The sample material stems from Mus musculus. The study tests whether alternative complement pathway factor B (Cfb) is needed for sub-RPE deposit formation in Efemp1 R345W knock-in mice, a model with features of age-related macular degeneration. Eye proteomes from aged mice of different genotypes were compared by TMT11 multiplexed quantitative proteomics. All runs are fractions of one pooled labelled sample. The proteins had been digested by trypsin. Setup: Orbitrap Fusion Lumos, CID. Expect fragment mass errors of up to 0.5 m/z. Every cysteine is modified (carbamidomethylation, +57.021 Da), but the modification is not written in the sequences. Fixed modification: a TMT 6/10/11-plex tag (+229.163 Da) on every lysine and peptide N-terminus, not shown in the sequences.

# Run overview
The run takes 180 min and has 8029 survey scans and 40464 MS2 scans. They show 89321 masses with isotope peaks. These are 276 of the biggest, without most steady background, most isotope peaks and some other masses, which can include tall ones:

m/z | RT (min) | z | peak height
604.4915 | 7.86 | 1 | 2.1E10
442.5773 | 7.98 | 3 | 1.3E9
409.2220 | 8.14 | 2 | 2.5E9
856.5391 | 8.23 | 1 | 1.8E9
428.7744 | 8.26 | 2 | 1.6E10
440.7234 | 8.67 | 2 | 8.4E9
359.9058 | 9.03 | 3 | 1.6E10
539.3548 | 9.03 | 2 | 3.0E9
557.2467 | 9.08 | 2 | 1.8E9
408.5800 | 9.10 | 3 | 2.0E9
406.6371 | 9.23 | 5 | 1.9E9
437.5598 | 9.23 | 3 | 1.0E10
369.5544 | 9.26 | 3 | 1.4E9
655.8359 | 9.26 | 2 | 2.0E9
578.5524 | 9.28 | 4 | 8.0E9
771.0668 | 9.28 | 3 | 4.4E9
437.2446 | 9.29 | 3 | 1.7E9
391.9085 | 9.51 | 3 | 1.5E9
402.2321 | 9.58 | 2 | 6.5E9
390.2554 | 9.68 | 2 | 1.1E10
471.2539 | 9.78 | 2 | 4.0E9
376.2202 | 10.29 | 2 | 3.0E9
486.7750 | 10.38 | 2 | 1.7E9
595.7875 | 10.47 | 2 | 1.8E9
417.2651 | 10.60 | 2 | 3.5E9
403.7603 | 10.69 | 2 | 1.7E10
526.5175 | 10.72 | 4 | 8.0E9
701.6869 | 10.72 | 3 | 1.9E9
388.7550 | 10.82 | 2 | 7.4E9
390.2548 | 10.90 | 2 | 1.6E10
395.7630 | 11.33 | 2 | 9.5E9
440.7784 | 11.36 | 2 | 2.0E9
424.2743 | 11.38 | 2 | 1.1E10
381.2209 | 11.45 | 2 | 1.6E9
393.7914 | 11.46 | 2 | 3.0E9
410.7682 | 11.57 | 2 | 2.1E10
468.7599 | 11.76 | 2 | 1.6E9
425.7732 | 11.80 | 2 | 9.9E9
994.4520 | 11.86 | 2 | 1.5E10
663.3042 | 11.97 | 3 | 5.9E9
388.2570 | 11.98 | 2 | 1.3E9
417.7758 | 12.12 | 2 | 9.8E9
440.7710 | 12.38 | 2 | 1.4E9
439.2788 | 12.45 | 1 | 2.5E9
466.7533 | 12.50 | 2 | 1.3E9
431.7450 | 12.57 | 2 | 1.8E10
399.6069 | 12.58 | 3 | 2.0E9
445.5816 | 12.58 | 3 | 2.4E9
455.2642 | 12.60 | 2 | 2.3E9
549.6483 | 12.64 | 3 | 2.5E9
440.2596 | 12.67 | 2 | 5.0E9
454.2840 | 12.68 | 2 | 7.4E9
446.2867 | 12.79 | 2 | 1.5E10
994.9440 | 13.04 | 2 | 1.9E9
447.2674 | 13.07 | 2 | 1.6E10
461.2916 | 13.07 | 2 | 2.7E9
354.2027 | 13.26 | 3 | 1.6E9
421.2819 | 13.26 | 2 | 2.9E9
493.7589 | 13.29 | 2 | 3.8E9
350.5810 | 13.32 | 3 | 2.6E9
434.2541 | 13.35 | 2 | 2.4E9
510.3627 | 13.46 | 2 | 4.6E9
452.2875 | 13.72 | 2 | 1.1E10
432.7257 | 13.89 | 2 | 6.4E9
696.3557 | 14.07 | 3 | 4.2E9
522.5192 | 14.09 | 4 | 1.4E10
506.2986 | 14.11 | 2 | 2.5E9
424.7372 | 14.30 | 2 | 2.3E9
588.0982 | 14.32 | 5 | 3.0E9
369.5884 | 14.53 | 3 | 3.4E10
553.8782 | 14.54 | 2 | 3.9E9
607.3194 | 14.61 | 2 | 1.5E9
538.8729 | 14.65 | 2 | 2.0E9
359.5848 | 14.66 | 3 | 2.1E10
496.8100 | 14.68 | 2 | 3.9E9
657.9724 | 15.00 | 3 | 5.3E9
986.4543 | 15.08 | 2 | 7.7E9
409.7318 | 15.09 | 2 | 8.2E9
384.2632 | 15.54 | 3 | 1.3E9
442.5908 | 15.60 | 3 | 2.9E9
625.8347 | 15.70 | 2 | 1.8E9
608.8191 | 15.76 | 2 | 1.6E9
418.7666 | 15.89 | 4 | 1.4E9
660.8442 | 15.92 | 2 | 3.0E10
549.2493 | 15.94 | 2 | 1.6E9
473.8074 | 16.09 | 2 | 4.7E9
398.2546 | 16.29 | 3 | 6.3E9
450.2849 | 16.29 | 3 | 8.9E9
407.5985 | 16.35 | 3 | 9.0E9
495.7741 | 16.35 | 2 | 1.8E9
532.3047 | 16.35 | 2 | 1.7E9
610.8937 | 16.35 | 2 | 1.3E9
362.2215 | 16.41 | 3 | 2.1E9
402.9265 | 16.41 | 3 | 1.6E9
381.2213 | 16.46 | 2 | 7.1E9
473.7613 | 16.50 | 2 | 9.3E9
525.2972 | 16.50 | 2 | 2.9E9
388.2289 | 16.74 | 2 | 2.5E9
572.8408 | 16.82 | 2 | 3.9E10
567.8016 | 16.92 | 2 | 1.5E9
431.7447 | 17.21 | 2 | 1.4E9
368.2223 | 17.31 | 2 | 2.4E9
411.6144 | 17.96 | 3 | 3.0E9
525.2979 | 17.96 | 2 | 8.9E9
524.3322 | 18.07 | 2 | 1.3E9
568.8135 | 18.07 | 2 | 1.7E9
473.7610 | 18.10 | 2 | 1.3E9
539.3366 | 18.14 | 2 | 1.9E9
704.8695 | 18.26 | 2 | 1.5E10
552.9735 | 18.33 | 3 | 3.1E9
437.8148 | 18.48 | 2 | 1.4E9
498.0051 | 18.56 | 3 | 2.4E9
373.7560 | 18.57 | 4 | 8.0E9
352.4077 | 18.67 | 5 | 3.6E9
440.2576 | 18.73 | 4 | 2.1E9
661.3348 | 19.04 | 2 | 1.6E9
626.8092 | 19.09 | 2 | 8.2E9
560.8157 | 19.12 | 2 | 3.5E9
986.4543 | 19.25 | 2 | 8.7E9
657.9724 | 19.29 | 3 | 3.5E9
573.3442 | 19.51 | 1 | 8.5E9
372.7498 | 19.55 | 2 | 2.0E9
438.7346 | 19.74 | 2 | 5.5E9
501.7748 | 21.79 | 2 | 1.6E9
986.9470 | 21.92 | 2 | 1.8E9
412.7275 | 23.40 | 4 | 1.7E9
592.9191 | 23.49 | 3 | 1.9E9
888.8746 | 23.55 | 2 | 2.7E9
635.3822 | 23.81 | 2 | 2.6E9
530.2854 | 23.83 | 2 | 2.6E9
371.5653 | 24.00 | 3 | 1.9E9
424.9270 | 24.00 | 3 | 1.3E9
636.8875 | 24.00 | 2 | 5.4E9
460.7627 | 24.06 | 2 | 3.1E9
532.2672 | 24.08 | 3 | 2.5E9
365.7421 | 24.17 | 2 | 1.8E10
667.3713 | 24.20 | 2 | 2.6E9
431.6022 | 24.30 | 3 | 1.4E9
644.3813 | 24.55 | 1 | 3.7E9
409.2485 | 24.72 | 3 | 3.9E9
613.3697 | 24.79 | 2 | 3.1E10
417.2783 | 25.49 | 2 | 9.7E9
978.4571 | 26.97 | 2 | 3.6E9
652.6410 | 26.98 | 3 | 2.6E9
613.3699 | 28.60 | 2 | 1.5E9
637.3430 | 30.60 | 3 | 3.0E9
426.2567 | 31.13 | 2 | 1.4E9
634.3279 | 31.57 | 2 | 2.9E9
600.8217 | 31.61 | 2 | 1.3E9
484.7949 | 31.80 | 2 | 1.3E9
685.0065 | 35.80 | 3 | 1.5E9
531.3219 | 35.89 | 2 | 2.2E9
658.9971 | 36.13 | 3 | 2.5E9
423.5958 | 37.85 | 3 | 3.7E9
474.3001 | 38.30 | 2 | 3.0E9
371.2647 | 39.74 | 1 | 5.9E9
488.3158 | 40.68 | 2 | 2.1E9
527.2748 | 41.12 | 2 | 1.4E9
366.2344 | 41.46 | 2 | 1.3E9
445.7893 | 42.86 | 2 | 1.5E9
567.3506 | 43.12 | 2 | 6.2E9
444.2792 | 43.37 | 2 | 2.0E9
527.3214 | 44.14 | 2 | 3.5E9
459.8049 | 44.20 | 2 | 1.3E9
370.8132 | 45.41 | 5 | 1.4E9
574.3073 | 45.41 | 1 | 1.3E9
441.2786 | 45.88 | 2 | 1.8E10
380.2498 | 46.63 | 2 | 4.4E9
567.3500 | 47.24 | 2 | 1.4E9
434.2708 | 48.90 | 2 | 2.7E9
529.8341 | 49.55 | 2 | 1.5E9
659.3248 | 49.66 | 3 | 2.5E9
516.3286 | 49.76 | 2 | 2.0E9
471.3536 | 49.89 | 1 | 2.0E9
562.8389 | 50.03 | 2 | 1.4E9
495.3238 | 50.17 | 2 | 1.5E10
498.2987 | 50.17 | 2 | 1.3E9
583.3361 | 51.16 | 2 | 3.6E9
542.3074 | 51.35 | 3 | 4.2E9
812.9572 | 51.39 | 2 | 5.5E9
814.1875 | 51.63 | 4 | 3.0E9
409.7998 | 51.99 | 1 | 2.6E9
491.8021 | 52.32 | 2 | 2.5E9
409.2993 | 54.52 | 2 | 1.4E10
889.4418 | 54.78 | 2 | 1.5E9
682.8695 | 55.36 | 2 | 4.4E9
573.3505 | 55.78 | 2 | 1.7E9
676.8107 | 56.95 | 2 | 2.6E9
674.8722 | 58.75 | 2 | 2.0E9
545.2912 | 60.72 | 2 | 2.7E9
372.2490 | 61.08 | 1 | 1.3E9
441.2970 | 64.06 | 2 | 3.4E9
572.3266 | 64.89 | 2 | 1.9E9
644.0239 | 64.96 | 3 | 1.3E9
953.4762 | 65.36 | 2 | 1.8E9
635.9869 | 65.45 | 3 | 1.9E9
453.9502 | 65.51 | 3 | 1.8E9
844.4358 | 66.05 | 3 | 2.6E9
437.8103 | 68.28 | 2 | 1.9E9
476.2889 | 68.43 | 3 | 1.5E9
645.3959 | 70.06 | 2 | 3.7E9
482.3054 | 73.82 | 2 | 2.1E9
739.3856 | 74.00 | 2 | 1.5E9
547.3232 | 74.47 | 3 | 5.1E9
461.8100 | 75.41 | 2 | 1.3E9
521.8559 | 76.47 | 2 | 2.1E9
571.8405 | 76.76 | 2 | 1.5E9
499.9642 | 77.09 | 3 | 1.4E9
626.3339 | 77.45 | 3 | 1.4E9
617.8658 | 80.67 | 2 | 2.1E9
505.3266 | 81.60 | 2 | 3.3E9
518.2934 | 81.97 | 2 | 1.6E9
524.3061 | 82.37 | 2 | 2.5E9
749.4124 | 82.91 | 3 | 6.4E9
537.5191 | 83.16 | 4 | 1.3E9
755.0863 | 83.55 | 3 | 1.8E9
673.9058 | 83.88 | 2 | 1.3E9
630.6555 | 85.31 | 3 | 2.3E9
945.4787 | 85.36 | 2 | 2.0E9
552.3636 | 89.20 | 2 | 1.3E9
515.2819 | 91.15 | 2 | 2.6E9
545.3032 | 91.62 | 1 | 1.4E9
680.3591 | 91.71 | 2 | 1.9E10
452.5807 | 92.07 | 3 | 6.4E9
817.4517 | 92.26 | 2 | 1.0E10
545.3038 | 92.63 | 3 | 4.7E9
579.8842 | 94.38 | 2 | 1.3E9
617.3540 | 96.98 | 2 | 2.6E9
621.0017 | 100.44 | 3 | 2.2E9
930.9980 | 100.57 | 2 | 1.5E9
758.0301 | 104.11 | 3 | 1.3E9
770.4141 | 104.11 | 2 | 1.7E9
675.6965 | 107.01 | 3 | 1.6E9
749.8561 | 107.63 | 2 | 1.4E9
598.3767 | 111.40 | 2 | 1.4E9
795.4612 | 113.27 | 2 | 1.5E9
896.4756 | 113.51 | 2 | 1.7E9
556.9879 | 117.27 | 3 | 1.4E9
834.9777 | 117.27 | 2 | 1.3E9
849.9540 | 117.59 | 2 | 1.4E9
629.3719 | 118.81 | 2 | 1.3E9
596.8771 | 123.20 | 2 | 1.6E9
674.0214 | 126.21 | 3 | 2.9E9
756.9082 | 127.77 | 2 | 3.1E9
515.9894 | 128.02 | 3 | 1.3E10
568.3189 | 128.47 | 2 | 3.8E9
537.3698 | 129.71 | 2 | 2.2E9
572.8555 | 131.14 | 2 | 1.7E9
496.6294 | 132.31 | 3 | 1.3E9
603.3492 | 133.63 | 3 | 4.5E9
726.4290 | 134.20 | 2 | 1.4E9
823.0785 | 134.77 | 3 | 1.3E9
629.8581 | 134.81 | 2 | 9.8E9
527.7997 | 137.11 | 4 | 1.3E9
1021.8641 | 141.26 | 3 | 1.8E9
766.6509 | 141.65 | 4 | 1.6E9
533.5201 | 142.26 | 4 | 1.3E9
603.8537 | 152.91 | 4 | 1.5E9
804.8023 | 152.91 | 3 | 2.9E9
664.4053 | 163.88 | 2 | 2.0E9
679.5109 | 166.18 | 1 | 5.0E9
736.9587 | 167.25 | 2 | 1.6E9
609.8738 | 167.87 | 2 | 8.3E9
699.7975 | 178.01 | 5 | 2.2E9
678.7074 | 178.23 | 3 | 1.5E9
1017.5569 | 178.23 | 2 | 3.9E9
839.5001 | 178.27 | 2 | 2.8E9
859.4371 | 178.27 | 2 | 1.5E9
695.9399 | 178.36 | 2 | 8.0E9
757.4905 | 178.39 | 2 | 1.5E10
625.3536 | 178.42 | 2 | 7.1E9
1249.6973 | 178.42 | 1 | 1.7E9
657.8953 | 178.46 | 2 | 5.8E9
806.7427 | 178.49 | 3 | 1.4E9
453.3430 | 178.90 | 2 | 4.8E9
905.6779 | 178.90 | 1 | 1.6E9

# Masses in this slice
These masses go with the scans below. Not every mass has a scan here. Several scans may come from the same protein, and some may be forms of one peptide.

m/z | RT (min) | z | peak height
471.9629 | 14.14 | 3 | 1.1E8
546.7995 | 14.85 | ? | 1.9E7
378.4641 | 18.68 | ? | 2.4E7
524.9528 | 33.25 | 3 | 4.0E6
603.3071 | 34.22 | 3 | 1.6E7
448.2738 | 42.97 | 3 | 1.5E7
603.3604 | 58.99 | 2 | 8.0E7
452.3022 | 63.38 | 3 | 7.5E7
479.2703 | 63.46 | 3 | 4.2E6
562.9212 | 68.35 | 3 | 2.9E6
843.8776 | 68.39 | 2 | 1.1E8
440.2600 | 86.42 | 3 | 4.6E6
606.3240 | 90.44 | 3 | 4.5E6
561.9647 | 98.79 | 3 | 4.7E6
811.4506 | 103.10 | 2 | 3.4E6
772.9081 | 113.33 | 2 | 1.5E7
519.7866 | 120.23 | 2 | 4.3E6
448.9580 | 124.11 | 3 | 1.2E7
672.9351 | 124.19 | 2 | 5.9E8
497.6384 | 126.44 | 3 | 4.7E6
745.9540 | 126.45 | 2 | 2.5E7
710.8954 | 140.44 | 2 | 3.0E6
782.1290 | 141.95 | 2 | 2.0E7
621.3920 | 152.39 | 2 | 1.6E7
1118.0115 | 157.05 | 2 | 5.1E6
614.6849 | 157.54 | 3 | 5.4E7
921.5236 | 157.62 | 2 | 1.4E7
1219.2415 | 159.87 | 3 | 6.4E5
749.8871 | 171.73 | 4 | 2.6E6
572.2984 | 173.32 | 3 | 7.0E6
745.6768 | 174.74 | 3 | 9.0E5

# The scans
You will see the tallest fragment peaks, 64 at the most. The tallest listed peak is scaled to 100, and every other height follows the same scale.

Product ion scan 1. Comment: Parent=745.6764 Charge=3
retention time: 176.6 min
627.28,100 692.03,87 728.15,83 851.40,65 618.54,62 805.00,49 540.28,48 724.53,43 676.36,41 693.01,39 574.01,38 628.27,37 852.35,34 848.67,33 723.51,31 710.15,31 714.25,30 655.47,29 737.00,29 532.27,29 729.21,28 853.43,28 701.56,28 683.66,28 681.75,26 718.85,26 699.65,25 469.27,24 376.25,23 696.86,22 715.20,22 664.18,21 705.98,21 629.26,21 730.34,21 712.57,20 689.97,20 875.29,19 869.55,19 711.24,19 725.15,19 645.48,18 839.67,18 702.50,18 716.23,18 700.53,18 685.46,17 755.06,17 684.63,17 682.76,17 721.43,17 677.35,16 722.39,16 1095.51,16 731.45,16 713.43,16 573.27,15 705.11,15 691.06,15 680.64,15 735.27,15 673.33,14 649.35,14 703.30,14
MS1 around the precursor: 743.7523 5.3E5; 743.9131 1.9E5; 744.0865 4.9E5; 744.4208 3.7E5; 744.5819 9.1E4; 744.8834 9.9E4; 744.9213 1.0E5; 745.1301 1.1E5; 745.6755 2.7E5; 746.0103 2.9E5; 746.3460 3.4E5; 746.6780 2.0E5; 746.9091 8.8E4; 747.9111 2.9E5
Assignments: y3 +M[Dioxidation]MR at 469.27; y4 +A at 540.28; y5 +S at 627.28; b5 at 851.40; b7 +PF at 1095.51; b10²⁺ +SAE at 692.03; b12²⁺ +LL at 805.00; b13²⁺ +S at 848.67; b9-H2O²⁺ at 618.54; y5 iso1 at 628.27; b5 iso1 at 852.35
Top candidate: M[Oxidation]EDTEPFSAELLSAM[Dioxidation]MR
ID confidence: 0.20
Also possible: M[Oxidation]EDTEPFSAELLSAMM[Dioxidation]R, probability 0.20
Positional isomers that this scan does not fully resolve.
Source protein: Guanine nucleotide-binding protein G(o) subunit alpha (Gnao1, P18872), if the peptide is right

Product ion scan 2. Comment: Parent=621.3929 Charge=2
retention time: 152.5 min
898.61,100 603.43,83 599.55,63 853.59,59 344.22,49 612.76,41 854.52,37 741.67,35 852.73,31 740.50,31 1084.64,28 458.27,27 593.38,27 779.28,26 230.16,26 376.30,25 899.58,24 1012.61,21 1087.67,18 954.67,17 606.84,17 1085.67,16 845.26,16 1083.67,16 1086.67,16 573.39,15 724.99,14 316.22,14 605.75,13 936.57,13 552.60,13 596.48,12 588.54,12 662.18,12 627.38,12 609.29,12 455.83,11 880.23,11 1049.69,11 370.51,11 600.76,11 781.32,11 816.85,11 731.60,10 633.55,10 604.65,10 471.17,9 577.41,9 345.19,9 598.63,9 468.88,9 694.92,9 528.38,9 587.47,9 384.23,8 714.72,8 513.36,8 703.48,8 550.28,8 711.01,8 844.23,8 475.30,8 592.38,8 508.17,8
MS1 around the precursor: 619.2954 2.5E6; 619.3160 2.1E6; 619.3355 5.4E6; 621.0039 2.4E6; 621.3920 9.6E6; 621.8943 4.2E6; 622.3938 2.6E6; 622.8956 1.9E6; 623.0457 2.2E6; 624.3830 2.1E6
Assignments: y8 at 898.61; b1 +N at 344.22; b3 +PS at 528.38; b4 +V at 627.38; b5 +L at 740.50; b6 +L at 853.59; b7 +T at 954.67; b7-H2O at 936.57; b8-H2O at 1049.69; a1 at 316.22; prec-H2O²⁺ at 612.76; b6 iso1 at 854.52; y8 iso1 at 899.58
Top candidate: NPSVLLTLR
ID confidence: 0.98
Source protein: Xaa-Pro dipeptidase (Pepd, Q11136)

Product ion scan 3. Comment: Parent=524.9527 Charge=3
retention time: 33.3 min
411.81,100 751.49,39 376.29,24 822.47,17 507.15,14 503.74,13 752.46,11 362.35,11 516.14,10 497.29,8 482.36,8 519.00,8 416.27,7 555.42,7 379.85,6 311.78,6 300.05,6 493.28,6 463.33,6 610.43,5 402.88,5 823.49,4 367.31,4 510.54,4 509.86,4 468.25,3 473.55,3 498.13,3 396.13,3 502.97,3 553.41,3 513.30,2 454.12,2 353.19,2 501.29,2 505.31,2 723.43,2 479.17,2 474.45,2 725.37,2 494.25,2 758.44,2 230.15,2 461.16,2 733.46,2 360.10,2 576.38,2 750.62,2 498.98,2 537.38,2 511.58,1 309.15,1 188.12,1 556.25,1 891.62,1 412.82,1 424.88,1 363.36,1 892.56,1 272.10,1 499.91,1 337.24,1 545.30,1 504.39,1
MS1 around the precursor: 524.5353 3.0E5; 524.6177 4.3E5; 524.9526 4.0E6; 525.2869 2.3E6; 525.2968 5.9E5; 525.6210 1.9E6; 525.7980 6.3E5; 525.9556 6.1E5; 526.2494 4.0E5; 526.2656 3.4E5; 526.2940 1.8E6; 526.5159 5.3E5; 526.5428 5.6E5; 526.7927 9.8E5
Assignments: y1 +K at 376.29; y2 +S at 463.33; y3 +M[Oxidation] at 610.43; y5 +PD at 822.47; y5²⁺ at 411.81; y7²⁺ +PV at 509.86; y8²⁺ +S at 553.41; b2 +TH at 468.25; b3 +S at 555.42; b5 +PV at 751.49; b7²⁺ +PD at 482.36; b5-H2O²⁺ at 367.31; b3 iso1 at 556.25; b5 iso1 at 752.46; y5 iso1 at 823.49
Top candidate: THSPVPDM[Oxidation]SK
ID confidence: 0.99
Source protein: Zinc finger CCHC domain-containing protein 8 (Zcchc8, Q9CYA6)

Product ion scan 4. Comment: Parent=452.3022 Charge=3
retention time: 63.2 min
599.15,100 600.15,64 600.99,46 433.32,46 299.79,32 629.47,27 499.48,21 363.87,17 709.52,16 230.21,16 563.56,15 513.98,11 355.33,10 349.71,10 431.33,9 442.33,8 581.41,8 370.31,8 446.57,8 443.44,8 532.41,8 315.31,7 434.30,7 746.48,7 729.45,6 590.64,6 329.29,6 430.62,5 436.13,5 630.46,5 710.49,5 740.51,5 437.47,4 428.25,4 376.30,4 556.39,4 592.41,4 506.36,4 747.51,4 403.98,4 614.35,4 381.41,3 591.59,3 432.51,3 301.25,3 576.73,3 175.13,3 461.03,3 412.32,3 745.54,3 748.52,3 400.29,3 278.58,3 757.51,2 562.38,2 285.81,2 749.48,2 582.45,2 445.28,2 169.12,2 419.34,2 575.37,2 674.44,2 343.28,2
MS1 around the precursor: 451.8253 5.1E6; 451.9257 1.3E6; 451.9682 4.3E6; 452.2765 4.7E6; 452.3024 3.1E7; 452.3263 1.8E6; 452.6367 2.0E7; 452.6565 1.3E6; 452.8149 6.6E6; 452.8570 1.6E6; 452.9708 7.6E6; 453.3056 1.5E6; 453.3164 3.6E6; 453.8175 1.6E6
Assignments: y1 +K at 376.30; y2 +G at 433.32; y3 +V at 532.41; y4 +P at 629.47; y5 +Q at 757.51; y7²⁺ +LR at 513.98; b1 +V at 329.29; b2 +L at 442.33; b3²⁺ +R at 299.79; b4²⁺ +Q at 363.87; b3-NH3 at 581.41; b4-NH3 at 709.52; a1 at 301.25; y2 iso1 at 434.30; b3-NH3 iso1 at 582.45; y4 iso1 at 630.46; b4-NH3 iso1 at 710.49
Top candidate: VLRQPVGK
ID confidence: 0.99
Source protein: Amine oxidase [flavin-containing] B (Maob, Q8BW75)

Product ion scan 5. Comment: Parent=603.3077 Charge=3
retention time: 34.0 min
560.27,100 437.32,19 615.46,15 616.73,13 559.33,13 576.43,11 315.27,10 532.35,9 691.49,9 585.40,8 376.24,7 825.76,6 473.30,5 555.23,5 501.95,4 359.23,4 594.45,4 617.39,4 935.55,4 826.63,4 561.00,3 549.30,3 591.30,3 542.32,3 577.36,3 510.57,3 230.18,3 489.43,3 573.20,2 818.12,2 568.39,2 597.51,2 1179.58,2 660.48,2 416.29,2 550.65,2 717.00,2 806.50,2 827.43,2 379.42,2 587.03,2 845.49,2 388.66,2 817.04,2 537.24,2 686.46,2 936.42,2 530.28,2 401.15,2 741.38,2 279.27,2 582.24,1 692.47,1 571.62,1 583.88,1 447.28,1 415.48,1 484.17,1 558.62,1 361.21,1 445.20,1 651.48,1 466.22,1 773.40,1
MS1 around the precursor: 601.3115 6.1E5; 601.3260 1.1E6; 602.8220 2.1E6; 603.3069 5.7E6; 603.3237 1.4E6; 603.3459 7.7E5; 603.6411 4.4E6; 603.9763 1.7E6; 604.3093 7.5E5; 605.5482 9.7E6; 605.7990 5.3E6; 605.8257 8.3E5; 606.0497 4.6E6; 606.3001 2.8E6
Assignments: y1 +K at 376.24; y2 +L at 489.43; y3 +S at 576.43; y4 +D at 691.49; y6 +ED at 935.55; y8 +ED at 1179.58; b3²⁺ +RQD at 315.27; b5²⁺ +ED at 437.32; b6²⁺ +E at 501.95; b8²⁺ +DD at 616.73; b9²⁺ +S at 660.48; b10²⁺ +L at 717.00; y1-NH3 at 359.23; b7²⁺ or y3-NH3 at 559.33; prec-H2O³⁺ at 597.51; y3 iso1 at 577.36; y4 iso1 at 692.47; y6 iso1 at 936.42
Top candidate: RQDEDEDDSLK
ID confidence: 0.99
Source protein: FRY like transcription coactivator (Fryl, F8VQ05)

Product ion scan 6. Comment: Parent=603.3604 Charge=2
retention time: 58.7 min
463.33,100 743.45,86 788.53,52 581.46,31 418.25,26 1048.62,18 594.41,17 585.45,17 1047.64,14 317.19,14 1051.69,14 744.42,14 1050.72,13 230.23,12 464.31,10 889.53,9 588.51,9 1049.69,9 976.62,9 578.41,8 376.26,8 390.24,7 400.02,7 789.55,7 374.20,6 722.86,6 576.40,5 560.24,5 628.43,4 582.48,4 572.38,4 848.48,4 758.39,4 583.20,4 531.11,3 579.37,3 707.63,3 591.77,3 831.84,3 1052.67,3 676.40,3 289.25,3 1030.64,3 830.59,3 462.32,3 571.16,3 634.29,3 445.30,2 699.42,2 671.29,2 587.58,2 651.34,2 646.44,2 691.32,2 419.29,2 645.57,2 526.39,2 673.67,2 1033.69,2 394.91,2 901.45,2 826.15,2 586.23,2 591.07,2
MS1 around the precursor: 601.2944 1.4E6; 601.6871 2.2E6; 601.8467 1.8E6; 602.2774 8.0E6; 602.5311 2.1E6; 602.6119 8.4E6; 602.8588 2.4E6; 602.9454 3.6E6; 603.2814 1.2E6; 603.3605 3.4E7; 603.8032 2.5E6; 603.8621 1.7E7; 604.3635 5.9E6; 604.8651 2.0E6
Assignments: y1 +K at 376.26; y2 +S at 463.33; y3 +D at 578.41; y5 +PL at 788.53; y6 +T at 889.53; b1 +S at 317.19; b2 +T at 418.25; b4 +PL at 628.43; b5 +D at 743.45; b6 +S at 830.59; a1 at 289.25; a2 at 390.24; prec-H2O²⁺ at 594.41; b2 iso1 at 419.29; y2 iso1 at 464.31; y3 iso1 at 579.37; b5 iso1 at 744.42; y5 iso1 at 789.55
Top candidate: STPLDSK
ID confidence: 0.99
Source protein: Titin (Ttn, A2ASS6)

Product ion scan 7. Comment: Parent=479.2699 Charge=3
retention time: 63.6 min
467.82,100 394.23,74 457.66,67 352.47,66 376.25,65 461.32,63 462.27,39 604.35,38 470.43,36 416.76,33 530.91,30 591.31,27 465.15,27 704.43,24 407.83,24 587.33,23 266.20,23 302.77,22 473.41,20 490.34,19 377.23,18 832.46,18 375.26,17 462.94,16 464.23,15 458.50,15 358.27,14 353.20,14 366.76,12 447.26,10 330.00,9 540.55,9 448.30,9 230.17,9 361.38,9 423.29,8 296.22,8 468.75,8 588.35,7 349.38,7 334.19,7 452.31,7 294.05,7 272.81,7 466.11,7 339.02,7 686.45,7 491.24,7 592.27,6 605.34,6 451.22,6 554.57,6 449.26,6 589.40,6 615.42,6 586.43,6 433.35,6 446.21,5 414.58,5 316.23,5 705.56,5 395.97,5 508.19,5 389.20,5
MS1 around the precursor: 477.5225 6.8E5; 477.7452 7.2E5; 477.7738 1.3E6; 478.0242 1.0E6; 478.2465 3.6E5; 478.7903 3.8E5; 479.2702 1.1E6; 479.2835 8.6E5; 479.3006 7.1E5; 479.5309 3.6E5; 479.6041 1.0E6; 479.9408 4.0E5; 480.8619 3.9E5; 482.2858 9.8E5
Assignments: y1 +K at 376.25; y2 +N at 490.34; y3 +N at 604.35; y3²⁺ at 302.77; y4²⁺ +Q at 366.76; y5²⁺ +L at 423.29; b3 +M[Oxidation]VD at 591.31; b4 +L at 704.43; b4²⁺ at 352.47; b5 +Q at 832.46; b5²⁺ at 416.76; y3-NH3 at 587.33; b5-H2O²⁺ at 407.83; y2 iso1 at 491.24; y3-NH3 iso1 at 588.35; b3 iso1 at 592.27; y3 iso1 at 605.34; b4 iso1 at 705.56
Top candidate: M[Oxidation]VDLQNNK
ID confidence: 0.99
Source protein: Asporin (Aspn, Q99MQ4)

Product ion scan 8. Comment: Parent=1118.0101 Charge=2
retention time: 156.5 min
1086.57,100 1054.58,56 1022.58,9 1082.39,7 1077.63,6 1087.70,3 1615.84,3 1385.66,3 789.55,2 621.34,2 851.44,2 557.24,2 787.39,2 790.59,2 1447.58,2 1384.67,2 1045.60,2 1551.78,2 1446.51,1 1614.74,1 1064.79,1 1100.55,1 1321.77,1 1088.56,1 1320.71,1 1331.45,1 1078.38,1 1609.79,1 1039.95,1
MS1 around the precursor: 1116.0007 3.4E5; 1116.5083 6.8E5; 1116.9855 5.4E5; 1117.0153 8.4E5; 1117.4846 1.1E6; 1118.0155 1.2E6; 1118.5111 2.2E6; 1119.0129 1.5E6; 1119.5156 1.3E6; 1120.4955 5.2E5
Assignments: b3 +M[Oxidation]ED at 621.34; b7-H2O at 1077.63
Top candidate: M[Oxidation]EDTEPFSAELLSAM[Dioxidation]MR
ID confidence: 0.20
Also possible: M[Oxidation]EDTEPFSAELLSAMM[Dioxidation]R, probability 0.15
Positional isomers that this scan does not fully resolve.
Source protein: Guanine nucleotide-binding protein G(o) subunit alpha (Gnao1, P18872), if the peptide is right

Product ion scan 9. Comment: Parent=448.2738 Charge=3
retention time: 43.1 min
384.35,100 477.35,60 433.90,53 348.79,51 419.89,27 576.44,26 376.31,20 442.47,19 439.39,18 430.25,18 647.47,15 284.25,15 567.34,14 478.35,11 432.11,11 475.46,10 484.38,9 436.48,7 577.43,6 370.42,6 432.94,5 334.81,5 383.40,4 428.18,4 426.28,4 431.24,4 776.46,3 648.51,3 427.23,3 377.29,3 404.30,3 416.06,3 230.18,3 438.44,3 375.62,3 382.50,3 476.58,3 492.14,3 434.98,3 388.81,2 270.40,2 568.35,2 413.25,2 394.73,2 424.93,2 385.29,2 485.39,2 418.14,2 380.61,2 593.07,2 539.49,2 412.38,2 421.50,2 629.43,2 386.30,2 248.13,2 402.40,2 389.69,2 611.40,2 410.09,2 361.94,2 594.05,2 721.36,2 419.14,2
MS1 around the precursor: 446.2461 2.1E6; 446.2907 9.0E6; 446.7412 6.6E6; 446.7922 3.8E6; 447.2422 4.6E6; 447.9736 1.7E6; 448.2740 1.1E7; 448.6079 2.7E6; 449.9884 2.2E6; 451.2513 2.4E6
Assignments: y1 +K at 376.31; y2 +T at 477.35; y3 +V at 576.44; y4 +A at 647.47; y5 +E at 776.46; y5²⁺ at 388.81; b2 +SI at 430.25; b3 +H at 567.34; b3²⁺ at 284.25; b4²⁺ +E at 348.79; b5²⁺ +A at 384.35; b6²⁺ +V at 433.90; b7²⁺ +T at 484.38; b7-H2O²⁺ at 475.46; prec-H2O³⁺ at 442.47; y1 iso1 at 377.29; b2 iso1 at 431.24; y2 iso1 at 478.35; b3 iso1 at 568.35; y3 iso1 at 577.43; y4 iso1 at 648.51
Top candidate: SIHEAVTK
ID confidence: 0.99
Source protein: Aspartate aminotransferase, cytoplasmic (Got1, P05201)

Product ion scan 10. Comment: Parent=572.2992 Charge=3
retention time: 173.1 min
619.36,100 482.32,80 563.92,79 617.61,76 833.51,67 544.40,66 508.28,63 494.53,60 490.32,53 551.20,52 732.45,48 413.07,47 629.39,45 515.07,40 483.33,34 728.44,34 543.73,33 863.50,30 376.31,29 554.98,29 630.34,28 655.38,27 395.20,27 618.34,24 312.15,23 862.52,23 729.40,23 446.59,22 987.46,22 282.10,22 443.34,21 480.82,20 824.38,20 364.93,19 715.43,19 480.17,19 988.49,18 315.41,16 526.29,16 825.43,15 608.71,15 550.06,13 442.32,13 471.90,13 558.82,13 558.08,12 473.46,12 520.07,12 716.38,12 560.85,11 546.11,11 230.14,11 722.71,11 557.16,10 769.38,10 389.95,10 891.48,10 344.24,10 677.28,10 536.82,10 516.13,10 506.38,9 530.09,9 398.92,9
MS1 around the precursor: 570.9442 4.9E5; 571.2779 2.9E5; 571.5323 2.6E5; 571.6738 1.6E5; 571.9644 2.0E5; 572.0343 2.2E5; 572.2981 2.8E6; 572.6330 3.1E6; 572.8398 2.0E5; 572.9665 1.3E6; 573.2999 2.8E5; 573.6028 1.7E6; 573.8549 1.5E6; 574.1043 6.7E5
Assignments: y4 at 482.32; y5 +M[Oxidation] at 629.39; y5²⁺ at 315.41; y6 +V at 728.44; y6²⁺ at 364.93; y7 +Y at 891.48; y7²⁺ at 446.59; y8²⁺ +F at 520.07; b3 +W[Trp->Kynurenin]EQ at 677.28; b4 +F at 824.38; b5 +Y at 987.46; b5²⁺ at 494.53; b6²⁺ +V at 543.73; b7²⁺ +M[Oxidation] at 617.61; b9²⁺ +PL at 722.71; y4 iso1 at 483.33
Top candidate: W[Trp->Kynurenin]EQFYVM[Oxidation]PLPR
ID confidence: 0.35
Source protein: Titin (Ttn, A2ASS6), if the peptide is right

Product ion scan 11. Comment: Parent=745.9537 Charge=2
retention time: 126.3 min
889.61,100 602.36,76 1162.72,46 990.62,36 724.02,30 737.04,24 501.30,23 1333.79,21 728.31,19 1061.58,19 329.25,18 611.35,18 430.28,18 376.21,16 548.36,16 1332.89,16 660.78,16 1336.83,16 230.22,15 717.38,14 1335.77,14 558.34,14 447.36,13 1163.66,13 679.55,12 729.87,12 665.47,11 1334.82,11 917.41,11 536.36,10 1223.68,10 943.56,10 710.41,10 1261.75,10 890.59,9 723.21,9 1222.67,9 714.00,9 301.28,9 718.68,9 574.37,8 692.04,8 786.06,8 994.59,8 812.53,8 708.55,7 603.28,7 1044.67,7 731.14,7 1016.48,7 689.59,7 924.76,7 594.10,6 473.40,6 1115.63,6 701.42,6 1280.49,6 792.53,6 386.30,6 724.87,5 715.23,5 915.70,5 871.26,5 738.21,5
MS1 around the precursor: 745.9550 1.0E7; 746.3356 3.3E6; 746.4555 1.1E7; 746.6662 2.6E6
Assignments: y1 +K at 376.21; y2 +A at 447.36; y3 +T at 548.36; y4 +M at 679.55; y5 +L at 792.53; y6 +P at 889.61; y7 +T at 990.62; y8 +A at 1061.58; y9 +T at 1162.72; b1 +V at 329.25; b2 +T at 430.28; b3 +A at 501.30; b4 +T at 602.36; b6 +PL at 812.53; b7 +M at 943.56; b9 +TA at 1115.63; a1 at 301.28; a3 at 473.40; a4 at 574.37; prec-H2O²⁺ at 737.04; b4 iso1 at 603.28; y6 iso1 at 890.59; y9 iso1 at 1163.66
Top candidate: VTATPLMTAK
ID confidence: 0.99
Source protein: Pre-rRNA-processing protein TSR2 homolog (Tsr2, Q8C8T8)

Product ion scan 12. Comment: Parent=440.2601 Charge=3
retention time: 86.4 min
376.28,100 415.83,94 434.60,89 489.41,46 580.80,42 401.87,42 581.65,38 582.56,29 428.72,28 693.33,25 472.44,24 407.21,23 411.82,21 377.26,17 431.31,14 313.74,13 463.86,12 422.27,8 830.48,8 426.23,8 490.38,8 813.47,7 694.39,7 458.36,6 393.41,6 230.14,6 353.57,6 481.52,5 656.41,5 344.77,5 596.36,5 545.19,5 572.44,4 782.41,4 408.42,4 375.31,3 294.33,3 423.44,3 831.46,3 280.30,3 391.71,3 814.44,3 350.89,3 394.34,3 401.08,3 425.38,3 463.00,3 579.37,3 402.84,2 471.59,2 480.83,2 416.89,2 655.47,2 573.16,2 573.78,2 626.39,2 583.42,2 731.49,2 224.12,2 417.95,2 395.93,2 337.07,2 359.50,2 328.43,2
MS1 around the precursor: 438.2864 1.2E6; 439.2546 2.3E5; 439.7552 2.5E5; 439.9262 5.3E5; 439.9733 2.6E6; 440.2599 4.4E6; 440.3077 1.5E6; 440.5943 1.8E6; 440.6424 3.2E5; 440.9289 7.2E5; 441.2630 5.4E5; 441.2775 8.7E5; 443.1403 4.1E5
Assignments: y1 +K at 376.28; y2 +I at 489.41; y5²⁺ +ENE at 431.31; b2 +DL at 458.36; b5 +ENE at 830.48; b5²⁺ at 415.83; y5-H2O²⁺ at 422.27; b6²⁺ or y2-NH3 at 472.44; prec-H2O³⁺ at 434.60; y1 iso1 at 377.26; y2 iso1 at 490.38; b5 iso1 at 831.46
Top candidate: DLENEIK
ID confidence: 0.80
Source protein: Nebulette (Nebl, B7ZCI2), if the peptide is right

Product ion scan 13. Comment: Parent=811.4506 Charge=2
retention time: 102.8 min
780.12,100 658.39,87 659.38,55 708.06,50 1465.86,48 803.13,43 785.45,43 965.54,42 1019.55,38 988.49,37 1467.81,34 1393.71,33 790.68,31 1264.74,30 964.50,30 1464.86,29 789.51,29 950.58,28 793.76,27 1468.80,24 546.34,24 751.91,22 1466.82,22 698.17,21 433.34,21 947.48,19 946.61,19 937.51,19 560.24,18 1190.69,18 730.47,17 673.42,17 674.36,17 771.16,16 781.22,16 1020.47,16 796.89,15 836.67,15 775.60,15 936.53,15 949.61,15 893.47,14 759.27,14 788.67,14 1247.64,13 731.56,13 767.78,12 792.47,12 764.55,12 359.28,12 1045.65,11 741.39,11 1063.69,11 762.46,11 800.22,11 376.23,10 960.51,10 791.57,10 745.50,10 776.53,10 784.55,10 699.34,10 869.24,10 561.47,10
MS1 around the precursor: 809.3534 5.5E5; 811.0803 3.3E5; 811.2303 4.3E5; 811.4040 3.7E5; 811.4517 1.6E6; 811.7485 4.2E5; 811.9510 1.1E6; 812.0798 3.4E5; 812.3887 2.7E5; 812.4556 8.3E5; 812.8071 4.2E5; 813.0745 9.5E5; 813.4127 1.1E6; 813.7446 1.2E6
Assignments: y1 +K at 376.23; y2 +G at 433.34; y4 +PQ at 658.39; y7 +GSF at 949.61; b1 +E at 359.28; b4 +GGS at 560.24; b5 +L at 673.42; b6 +G at 730.47; b8 +SF at 964.50; y8-NH3 at 1045.65; b8-H2O at 946.61
Top candidate: EGGSLGSFPQGK
ID confidence: 0.99
Source protein: SPARC-related modular calcium-binding protein 1 (Smoc1, Q8BLY1)

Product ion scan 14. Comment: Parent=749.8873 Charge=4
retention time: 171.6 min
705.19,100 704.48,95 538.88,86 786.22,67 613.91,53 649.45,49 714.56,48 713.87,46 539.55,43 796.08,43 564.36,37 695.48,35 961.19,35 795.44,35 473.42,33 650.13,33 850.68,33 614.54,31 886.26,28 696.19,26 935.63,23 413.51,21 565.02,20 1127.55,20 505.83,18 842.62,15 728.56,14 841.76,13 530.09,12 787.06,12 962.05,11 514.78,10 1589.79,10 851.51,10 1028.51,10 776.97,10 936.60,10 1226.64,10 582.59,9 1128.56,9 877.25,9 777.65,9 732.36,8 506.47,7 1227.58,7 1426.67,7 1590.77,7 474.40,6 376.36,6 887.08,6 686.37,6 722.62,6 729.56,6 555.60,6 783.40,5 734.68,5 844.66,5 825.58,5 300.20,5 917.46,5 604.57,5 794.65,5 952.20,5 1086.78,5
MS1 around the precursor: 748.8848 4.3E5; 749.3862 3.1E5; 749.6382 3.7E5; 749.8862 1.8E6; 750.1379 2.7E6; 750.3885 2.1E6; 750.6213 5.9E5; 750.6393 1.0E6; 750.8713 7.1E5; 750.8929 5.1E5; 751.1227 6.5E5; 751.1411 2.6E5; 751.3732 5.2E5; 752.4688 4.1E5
Assignments: y2 +PK at 473.42; y5 +PGT at 728.56; y6 +P at 825.58; y6²⁺ at 413.51; y9²⁺ +PPG at 538.88; y10²⁺ +S at 582.59; y12²⁺ +PF at 704.48; y13²⁺ +Y at 786.22; y14²⁺ +E at 850.68; y15²⁺ +A at 886.26; y16²⁺ +V at 935.63; b5 at 783.40; b8 +SSA at 1028.51; b8²⁺ at 514.78; b9 +V at 1127.55; b9²⁺ at 564.36; b10 +V at 1226.64; b10²⁺ at 613.91; b11²⁺ +A at 649.45; b12 +E at 1426.67; b12²⁺ at 713.87; b13 +Y at 1589.79; b13²⁺ at 795.44; b15²⁺ +PF at 917.46; b16²⁺ +S at 961.19; b19²⁺ +PPG at 1086.78; y13-H2O²⁺ at 776.97; y15-H2O²⁺ at 877.25; b16-H2O²⁺ at 952.20; y14-H2O²⁺ or y14-NH3²⁺ at 841.76; y2 iso1 at 474.40; y5 iso1 at 729.56; b9 iso1 at 1128.56; b10 iso1 at 1227.58; b13 iso1 at 1590.77
Top candidate: SSYSESSAVVAEYPFSPPGPPGTPK
ID confidence: 0.99
Source protein: Titin (Ttn, A2ASS6)

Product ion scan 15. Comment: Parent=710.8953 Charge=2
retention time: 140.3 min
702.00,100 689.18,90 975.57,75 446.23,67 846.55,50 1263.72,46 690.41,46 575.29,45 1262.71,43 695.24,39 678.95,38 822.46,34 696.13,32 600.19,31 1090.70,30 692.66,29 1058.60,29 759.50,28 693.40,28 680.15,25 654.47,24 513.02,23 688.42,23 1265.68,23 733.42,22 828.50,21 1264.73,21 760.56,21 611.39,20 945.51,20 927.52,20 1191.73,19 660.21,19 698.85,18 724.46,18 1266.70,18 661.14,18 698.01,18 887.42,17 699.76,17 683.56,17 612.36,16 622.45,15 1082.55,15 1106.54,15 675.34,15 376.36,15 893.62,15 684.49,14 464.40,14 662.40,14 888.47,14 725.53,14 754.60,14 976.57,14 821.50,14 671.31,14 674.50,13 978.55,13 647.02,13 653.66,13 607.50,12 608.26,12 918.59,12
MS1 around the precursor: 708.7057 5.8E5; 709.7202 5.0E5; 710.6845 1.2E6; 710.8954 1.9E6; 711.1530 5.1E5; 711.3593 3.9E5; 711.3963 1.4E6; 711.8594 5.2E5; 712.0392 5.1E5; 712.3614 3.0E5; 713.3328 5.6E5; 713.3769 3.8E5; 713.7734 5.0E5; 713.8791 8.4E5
Assignments: y6 at 662.40; y7 +A at 733.42; y8 +I at 846.55; y9 +E at 975.57; y10 +D at 1090.70; b2 +TD at 446.23; b4 +EI at 688.42; b5 +A at 759.50; b7 +SV at 945.51; b8 +L at 1058.60; b7-H2O at 927.52; b3 or y5 at 575.29; b6-H2O or y8-H2O at 828.50; prec-H2O²⁺ at 702.00; y9 iso1 at 976.57
Top candidate: TDEIASVLTSR
ID confidence: 0.99
Source protein: Xaa-Pro dipeptidase (Pepd, Q11136)

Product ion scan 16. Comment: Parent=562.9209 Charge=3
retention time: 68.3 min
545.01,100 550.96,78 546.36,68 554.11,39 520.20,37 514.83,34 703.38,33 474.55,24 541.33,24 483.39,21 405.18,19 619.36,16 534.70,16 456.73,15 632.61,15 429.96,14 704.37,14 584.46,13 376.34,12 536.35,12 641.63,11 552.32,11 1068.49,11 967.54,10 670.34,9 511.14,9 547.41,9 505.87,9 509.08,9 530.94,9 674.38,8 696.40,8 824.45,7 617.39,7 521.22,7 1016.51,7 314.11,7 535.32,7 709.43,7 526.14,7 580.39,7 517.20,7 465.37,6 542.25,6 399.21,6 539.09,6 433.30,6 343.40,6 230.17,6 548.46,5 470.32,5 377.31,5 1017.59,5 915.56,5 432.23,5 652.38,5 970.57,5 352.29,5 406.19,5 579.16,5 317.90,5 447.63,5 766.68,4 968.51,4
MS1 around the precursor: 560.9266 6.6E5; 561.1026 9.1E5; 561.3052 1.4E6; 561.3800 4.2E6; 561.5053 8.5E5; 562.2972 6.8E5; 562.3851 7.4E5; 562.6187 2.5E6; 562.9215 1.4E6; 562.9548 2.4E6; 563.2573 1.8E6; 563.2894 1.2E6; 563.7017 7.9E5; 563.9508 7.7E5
Assignments: y3 +ETR at 405.18; y4 +D at 520.20; y5 +V at 619.36; b3 +AMN at 546.36; b4 +Y at 709.43; b5 +D at 824.45; b6²⁺ +D at 470.32; b7 +E at 1068.49; b7²⁺ at 534.70; b8²⁺ +V at 584.46; b9²⁺ +D at 641.63; y3 iso1 at 406.19; y4 iso1 at 521.22; b3 iso1 at 547.41
Top candidate: AMNYDDEVDETR
ID confidence: 0.90
Source protein: Titin (Ttn, A2ASS6)

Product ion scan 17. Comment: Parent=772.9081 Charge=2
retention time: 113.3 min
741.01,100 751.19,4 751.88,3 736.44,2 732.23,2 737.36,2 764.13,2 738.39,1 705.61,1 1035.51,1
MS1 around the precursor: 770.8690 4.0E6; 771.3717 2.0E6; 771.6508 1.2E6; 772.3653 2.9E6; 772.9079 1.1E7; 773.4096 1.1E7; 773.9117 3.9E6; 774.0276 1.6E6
Assignments: no assignments
Top candidate: FLQM[Oxidation]NGYAVTR
ID confidence: 0.60
Source protein: Ryanodine receptor 1 (Ryr1, E9PZQ0), if the peptide is right

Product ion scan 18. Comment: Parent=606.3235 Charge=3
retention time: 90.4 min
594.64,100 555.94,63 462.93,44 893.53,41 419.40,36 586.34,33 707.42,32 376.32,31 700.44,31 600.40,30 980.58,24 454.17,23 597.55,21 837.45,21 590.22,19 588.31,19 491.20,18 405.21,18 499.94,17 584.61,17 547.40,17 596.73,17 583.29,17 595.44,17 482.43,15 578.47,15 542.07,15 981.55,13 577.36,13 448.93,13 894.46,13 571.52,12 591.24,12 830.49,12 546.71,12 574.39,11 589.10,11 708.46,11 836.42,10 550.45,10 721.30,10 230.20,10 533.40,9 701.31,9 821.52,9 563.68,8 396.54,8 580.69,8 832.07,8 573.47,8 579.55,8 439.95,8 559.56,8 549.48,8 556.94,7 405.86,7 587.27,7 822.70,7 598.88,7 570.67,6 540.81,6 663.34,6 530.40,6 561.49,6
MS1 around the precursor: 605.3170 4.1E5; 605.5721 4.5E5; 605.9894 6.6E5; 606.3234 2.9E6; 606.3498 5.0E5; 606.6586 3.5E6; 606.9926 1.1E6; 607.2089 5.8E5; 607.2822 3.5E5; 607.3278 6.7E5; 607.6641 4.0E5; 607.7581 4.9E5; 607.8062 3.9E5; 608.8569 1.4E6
Assignments: y1 +K at 376.32; y3 +LW[Dioxidation] at 707.42; y4 +E at 836.42; y5 +G at 893.53; y6 +S at 980.58; y7²⁺ +H at 559.56; b3 +LNE at 586.34; b4 +N at 700.44; b5 +H at 837.45; b5²⁺ at 419.40; b6²⁺ +S at 462.93; b8²⁺ +GE at 555.94; b10²⁺ +LW[Dioxidation] at 721.30; y2-NH3 at 577.36; y7-H2O²⁺ at 550.45; b7²⁺ or y6²⁺ at 491.20; prec-H2O³⁺ at 600.40; b3 iso1 at 587.27; b4 iso1 at 701.31; y3 iso1 at 708.46; y5 iso1 at 894.46
Top candidate: LNENHSGELW[Dioxidation]K
ID confidence: 0.90
Source protein: Scaffold protein ILK (Ilk, O55222)

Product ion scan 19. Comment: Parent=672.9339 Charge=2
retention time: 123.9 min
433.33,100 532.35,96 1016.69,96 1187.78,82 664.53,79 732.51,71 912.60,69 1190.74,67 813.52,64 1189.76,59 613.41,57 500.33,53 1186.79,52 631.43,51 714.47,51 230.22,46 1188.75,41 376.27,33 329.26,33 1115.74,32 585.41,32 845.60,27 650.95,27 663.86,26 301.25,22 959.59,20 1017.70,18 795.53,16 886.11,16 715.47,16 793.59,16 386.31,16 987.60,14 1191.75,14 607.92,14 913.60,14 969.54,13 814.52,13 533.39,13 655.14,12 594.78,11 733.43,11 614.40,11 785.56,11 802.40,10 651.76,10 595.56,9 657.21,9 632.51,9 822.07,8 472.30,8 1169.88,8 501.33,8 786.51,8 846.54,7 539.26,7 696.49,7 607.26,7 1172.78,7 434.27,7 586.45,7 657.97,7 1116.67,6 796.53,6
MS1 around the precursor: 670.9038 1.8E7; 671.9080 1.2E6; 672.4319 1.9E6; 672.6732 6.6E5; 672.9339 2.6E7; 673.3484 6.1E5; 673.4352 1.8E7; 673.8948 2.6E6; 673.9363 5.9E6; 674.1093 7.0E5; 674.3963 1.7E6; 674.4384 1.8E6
Assignments: y1 +K at 376.27; y2 +G at 433.33; y3 +V at 532.35; y4 +V at 631.43; y5 +T at 732.51; y6 +L at 845.60; y7 +N at 959.59; y8 +G at 1016.69; b1 +V at 329.26; b2 +G at 386.31; b3 +N at 500.33; b4 +L at 613.41; b5 +T at 714.47; b6 +V at 813.52; b7 +V at 912.60; b8 +G at 969.54; b5-H2O at 696.49; b6-H2O at 795.53; a1 at 301.25; a3 at 472.30; a6 at 785.56; prec-H2O²⁺ at 663.86; y2 iso1 at 434.27; b3 iso1 at 501.33; y3 iso1 at 533.39; y4 iso1 at 632.51; y5 iso1 at 733.43; b6 iso1 at 814.52; y6 iso1 at 846.54; b7 iso1 at 913.60; y8 iso1 at 1017.70
Top candidate: VGNLTVVGK
ID confidence: 0.99
Source protein: Aspartate aminotransferase, cytoplasmic (Got1, P05201)

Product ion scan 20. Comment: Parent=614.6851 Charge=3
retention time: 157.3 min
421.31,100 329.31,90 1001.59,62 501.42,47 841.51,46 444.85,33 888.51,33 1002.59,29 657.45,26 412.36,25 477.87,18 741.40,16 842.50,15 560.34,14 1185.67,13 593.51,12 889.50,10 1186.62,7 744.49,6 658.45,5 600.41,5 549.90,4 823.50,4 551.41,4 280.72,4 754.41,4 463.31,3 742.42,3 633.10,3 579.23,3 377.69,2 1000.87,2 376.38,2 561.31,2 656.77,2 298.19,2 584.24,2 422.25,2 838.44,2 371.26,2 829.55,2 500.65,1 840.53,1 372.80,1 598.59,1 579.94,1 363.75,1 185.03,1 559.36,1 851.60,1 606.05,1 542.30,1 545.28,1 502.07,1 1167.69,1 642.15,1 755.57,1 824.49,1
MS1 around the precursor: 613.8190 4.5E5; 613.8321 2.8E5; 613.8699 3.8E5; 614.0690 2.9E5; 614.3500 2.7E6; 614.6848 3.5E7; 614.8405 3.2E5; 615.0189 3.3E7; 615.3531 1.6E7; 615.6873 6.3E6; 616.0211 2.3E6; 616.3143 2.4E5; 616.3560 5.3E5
Assignments: y1 +K at 376.38; y2 +S at 463.31; y3 +P at 560.34; y3²⁺ at 280.72; y4 +P at 657.45; y4²⁺ at 329.31; y5 +S at 744.49; y6 +P at 841.51; y6²⁺ at 421.31; y7²⁺ +L at 477.87; y8²⁺ +F at 551.41; b3 +AED at 545.28; b5 +PV at 741.40; b6 +F at 888.51; b6²⁺ at 444.85; b7 +L at 1001.59; b7²⁺ at 501.42; b8²⁺ +P at 549.90; b9 +S at 1185.67; b9²⁺ at 593.51; y6-H2O at 823.50; b10-H2O²⁺ at 633.10; b2-H2O or y6-H2O²⁺ at 412.36; y3 iso1 at 561.31; y4 iso1 at 658.45; b5 iso1 at 742.42; y6-H2O iso1 at 824.49; y6 iso1 at 842.50; b6 iso1 at 889.50; b7 iso1 at 1002.59; b9 iso1 at 1186.62
Top candidate: AEDPVFLPSPPSK
ID confidence: 0.99
Source protein: Titin (Ttn, A2ASS6)

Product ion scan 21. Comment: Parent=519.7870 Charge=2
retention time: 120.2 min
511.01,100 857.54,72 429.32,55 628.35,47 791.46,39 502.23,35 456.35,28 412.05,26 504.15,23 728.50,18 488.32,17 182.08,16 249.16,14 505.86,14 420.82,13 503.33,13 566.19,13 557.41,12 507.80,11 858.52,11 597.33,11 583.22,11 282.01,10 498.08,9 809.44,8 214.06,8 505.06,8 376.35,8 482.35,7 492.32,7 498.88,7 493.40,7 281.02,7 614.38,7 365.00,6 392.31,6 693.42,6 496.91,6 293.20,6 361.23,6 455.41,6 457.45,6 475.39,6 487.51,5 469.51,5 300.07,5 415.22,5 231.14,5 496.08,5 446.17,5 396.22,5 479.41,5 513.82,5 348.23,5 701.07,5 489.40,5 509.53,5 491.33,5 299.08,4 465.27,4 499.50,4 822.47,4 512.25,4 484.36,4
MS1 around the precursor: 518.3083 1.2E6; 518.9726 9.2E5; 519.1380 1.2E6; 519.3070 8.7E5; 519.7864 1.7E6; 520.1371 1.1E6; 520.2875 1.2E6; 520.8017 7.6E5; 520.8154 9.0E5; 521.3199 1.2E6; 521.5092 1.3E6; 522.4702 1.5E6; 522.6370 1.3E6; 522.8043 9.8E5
Assignments: y1 +Y at 182.08; y5 at 583.22; b2 +LI at 456.35; b3 +T at 557.41; b4 +G at 614.38; b5 +N at 728.50; b6 +E at 857.54; y2-H2O at 293.20; y4-NH3 at 465.27; y5-NH3 at 566.19; prec-H2O²⁺ at 511.01; b2 iso1 at 457.45; b6 iso1 at 858.52
Top candidate: LITGNEY
ID confidence: 0.95
Source protein: Titin (Ttn, A2ASS6)

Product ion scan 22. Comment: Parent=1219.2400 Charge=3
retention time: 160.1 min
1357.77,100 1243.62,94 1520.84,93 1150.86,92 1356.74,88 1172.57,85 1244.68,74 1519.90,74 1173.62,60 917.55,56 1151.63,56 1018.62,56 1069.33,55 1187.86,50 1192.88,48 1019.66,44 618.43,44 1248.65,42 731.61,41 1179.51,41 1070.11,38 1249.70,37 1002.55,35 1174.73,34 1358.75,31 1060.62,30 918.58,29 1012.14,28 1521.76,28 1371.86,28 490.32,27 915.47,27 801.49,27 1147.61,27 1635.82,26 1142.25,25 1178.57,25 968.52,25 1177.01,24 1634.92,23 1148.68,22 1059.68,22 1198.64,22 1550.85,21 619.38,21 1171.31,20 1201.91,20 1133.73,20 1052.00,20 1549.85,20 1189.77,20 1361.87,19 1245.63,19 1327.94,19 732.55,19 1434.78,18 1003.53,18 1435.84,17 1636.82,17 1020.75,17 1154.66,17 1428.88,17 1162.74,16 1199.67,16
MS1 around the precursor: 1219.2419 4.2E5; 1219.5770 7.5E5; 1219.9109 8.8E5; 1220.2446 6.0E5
Assignments: y2 +NK at 490.32; y3 +Q at 618.43; y4 +I at 731.61; y6 +GE at 917.55; y7 +T at 1018.62; y8 +E at 1147.61; y9 +T at 1248.65; y11 +GE at 1434.78; y12 +D at 1549.85; y18²⁺ at 1069.33; y19²⁺ +Y at 1150.86; y23²⁺ at 1327.94; b5 at 801.49; b6 +N at 915.47; b7 +S at 1002.55; b8 +G at 1059.68; b9 +L at 1172.57; b10 +A at 1243.62; b11 +L at 1356.74; b13 +YD at 1634.92; b9-H2O at 1154.66; b27²⁺ or b12 at 1519.90; y3 iso1 at 619.38; y4 iso1 at 732.55; y6 iso1 at 918.58; b7 iso1 at 1003.53; y7 iso1 at 1019.66; y8 iso1 at 1148.68; b9 iso1 at 1173.62; b10 iso1 at 1244.68; y9 iso1 at 1249.70; y11 iso1 at 1435.84; y12 iso1 at 1550.85; b13 iso1 at 1635.82
Top candidate: EAELENSGLALYDGNDDADGETETGEIQNK
ID confidence: 0.99
Source protein: Zinc finger CCHC domain-containing protein 8 (Zcchc8, Q9CYA6)

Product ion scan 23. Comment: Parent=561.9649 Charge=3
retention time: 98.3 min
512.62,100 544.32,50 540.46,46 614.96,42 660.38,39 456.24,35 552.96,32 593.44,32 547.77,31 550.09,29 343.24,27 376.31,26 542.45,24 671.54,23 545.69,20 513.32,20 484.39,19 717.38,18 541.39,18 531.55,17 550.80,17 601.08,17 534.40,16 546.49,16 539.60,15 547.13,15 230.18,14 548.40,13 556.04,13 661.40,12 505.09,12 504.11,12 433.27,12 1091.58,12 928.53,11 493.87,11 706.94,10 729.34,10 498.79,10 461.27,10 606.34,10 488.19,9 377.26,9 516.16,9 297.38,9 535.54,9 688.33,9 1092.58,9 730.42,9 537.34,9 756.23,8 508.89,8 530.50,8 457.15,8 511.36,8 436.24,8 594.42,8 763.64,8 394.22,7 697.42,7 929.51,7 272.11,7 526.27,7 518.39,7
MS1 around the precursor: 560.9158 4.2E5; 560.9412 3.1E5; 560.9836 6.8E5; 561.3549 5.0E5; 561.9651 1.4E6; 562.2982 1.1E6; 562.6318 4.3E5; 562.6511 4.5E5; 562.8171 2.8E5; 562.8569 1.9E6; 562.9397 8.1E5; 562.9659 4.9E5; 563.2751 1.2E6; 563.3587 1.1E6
Assignments: y2 +PR at 272.11; y3 +A at 343.24; y4 +I at 456.24; y5 +H at 593.44; y5²⁺ at 297.38; y8²⁺ +PNY at 484.39; y9²⁺ +G at 512.62; b4 at 660.38; b5 +G at 717.38; b7 +PN at 928.53; b8 +Y at 1091.58; b9²⁺ +H at 614.96; b10²⁺ +I at 671.54; b11²⁺ +A at 706.94; b8-H2O²⁺ at 537.34; prec-H2O³⁺ at 556.04; y4 iso1 at 457.15; y5 iso1 at 594.42; b4 iso1 at 661.40; b7 iso1 at 929.51; b8 iso1 at 1092.58
Top candidate: GPFEGPNYHIAPR
ID confidence: 0.99
Source protein: Medium-wave-sensitive opsin 1 (Opn1mw, O35599)

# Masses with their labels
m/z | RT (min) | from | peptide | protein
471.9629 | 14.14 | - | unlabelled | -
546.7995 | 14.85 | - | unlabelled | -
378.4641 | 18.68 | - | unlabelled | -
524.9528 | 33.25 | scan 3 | THSPVPDM[Oxidation]SK | Zcchc8
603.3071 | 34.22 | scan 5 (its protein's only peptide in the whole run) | RQDEDEDDSLK | Fryl (rests on one peptide)
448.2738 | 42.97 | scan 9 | SIHEAVTK | Got1
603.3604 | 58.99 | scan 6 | STPLDSK | Ttn
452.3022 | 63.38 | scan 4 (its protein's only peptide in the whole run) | VLRQPVGK | Maob (rests on one peptide)
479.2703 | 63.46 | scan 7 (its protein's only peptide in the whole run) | M[Oxidation]VDLQNNK | Aspn (rests on one peptide)
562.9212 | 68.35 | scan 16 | AMNYDDEVDETR | Ttn
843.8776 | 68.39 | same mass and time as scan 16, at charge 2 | AMNYDDEVDETR | Ttn
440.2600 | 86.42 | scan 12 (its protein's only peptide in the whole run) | DLENEIK (uncertain) | Nebl, if the peptide is right (rests on one peptide)
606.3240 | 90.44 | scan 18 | LNENHSGELW[Dioxidation]K | Ilk
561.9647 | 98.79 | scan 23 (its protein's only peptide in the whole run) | GPFEGPNYHIAPR | Opn1mw (rests on one peptide)
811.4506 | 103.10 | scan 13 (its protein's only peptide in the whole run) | EGGSLGSFPQGK | Smoc1 (rests on one peptide)
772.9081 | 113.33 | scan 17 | FLQM[Oxidation]NGYAVTR (uncertain) | Ryr1, if the peptide is right
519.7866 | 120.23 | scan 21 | LITGNEY | Ttn
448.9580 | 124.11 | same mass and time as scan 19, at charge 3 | VGNLTVVGK | Got1
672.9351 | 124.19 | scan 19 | VGNLTVVGK | Got1
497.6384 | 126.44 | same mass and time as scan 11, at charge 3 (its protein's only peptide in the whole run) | VTATPLMTAK | Tsr2 (rests on one peptide)
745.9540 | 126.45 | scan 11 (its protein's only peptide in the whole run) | VTATPLMTAK | Tsr2 (rests on one peptide)
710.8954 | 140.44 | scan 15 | TDEIASVLTSR | Pepd
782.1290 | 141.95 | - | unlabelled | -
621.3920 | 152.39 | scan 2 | NPSVLLTLR | Pepd
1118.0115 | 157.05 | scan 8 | M[Oxidation]EDTEPFSAELLSAM[Dioxidation]MR (only a guess) | Gnao1, if the peptide is right
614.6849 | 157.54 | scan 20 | AEDPVFLPSPPSK | Ttn
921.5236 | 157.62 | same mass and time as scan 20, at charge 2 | AEDPVFLPSPPSK | Ttn
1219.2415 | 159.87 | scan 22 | EAELENSGLALYDGNDDADGETETGEIQNK | Zcchc8
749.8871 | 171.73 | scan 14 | SSYSESSAVVAEYPFSPPGPPGTPK | Ttn
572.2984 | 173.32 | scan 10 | W[Trp->Kynurenin]EQFYVM[Oxidation]PLPR (only a guess) | Ttn, if the peptide is right
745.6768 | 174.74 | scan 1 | M[Oxidation]EDTEPFSAELLSAM[Dioxidation]MR (only a guess) | Gnao1, if the peptide is right

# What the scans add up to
- Scans 2 and 15: 2 peptides of Xaa-Pro dipeptidase (Pepd, Q11136). These scans cover residues 129-148 of its 493 residues.
- Scans 3 and 22: 2 peptides of Zinc finger CCHC domain-containing protein 8 (Zcchc8, Q9CYA6). These scans cover residues 328-357 and 658-667 of its 709 residues.
- Scans 6, 14, 16, 20 and 21: 5 peptides of Titin (Ttn, A2ASS6). These scans cover residues 26277-26283, 27359-27383, 27866-27878, 29905-29911 and 33010-33021 of its 35213 residues. Scan 10 may belong here too.
- Scans 9 and 19: 2 peptides of Aspartate aminotransferase, cytoplasmic (Got1, P05201). These scans cover residues 268-276 and 404-411 of its 413 residues.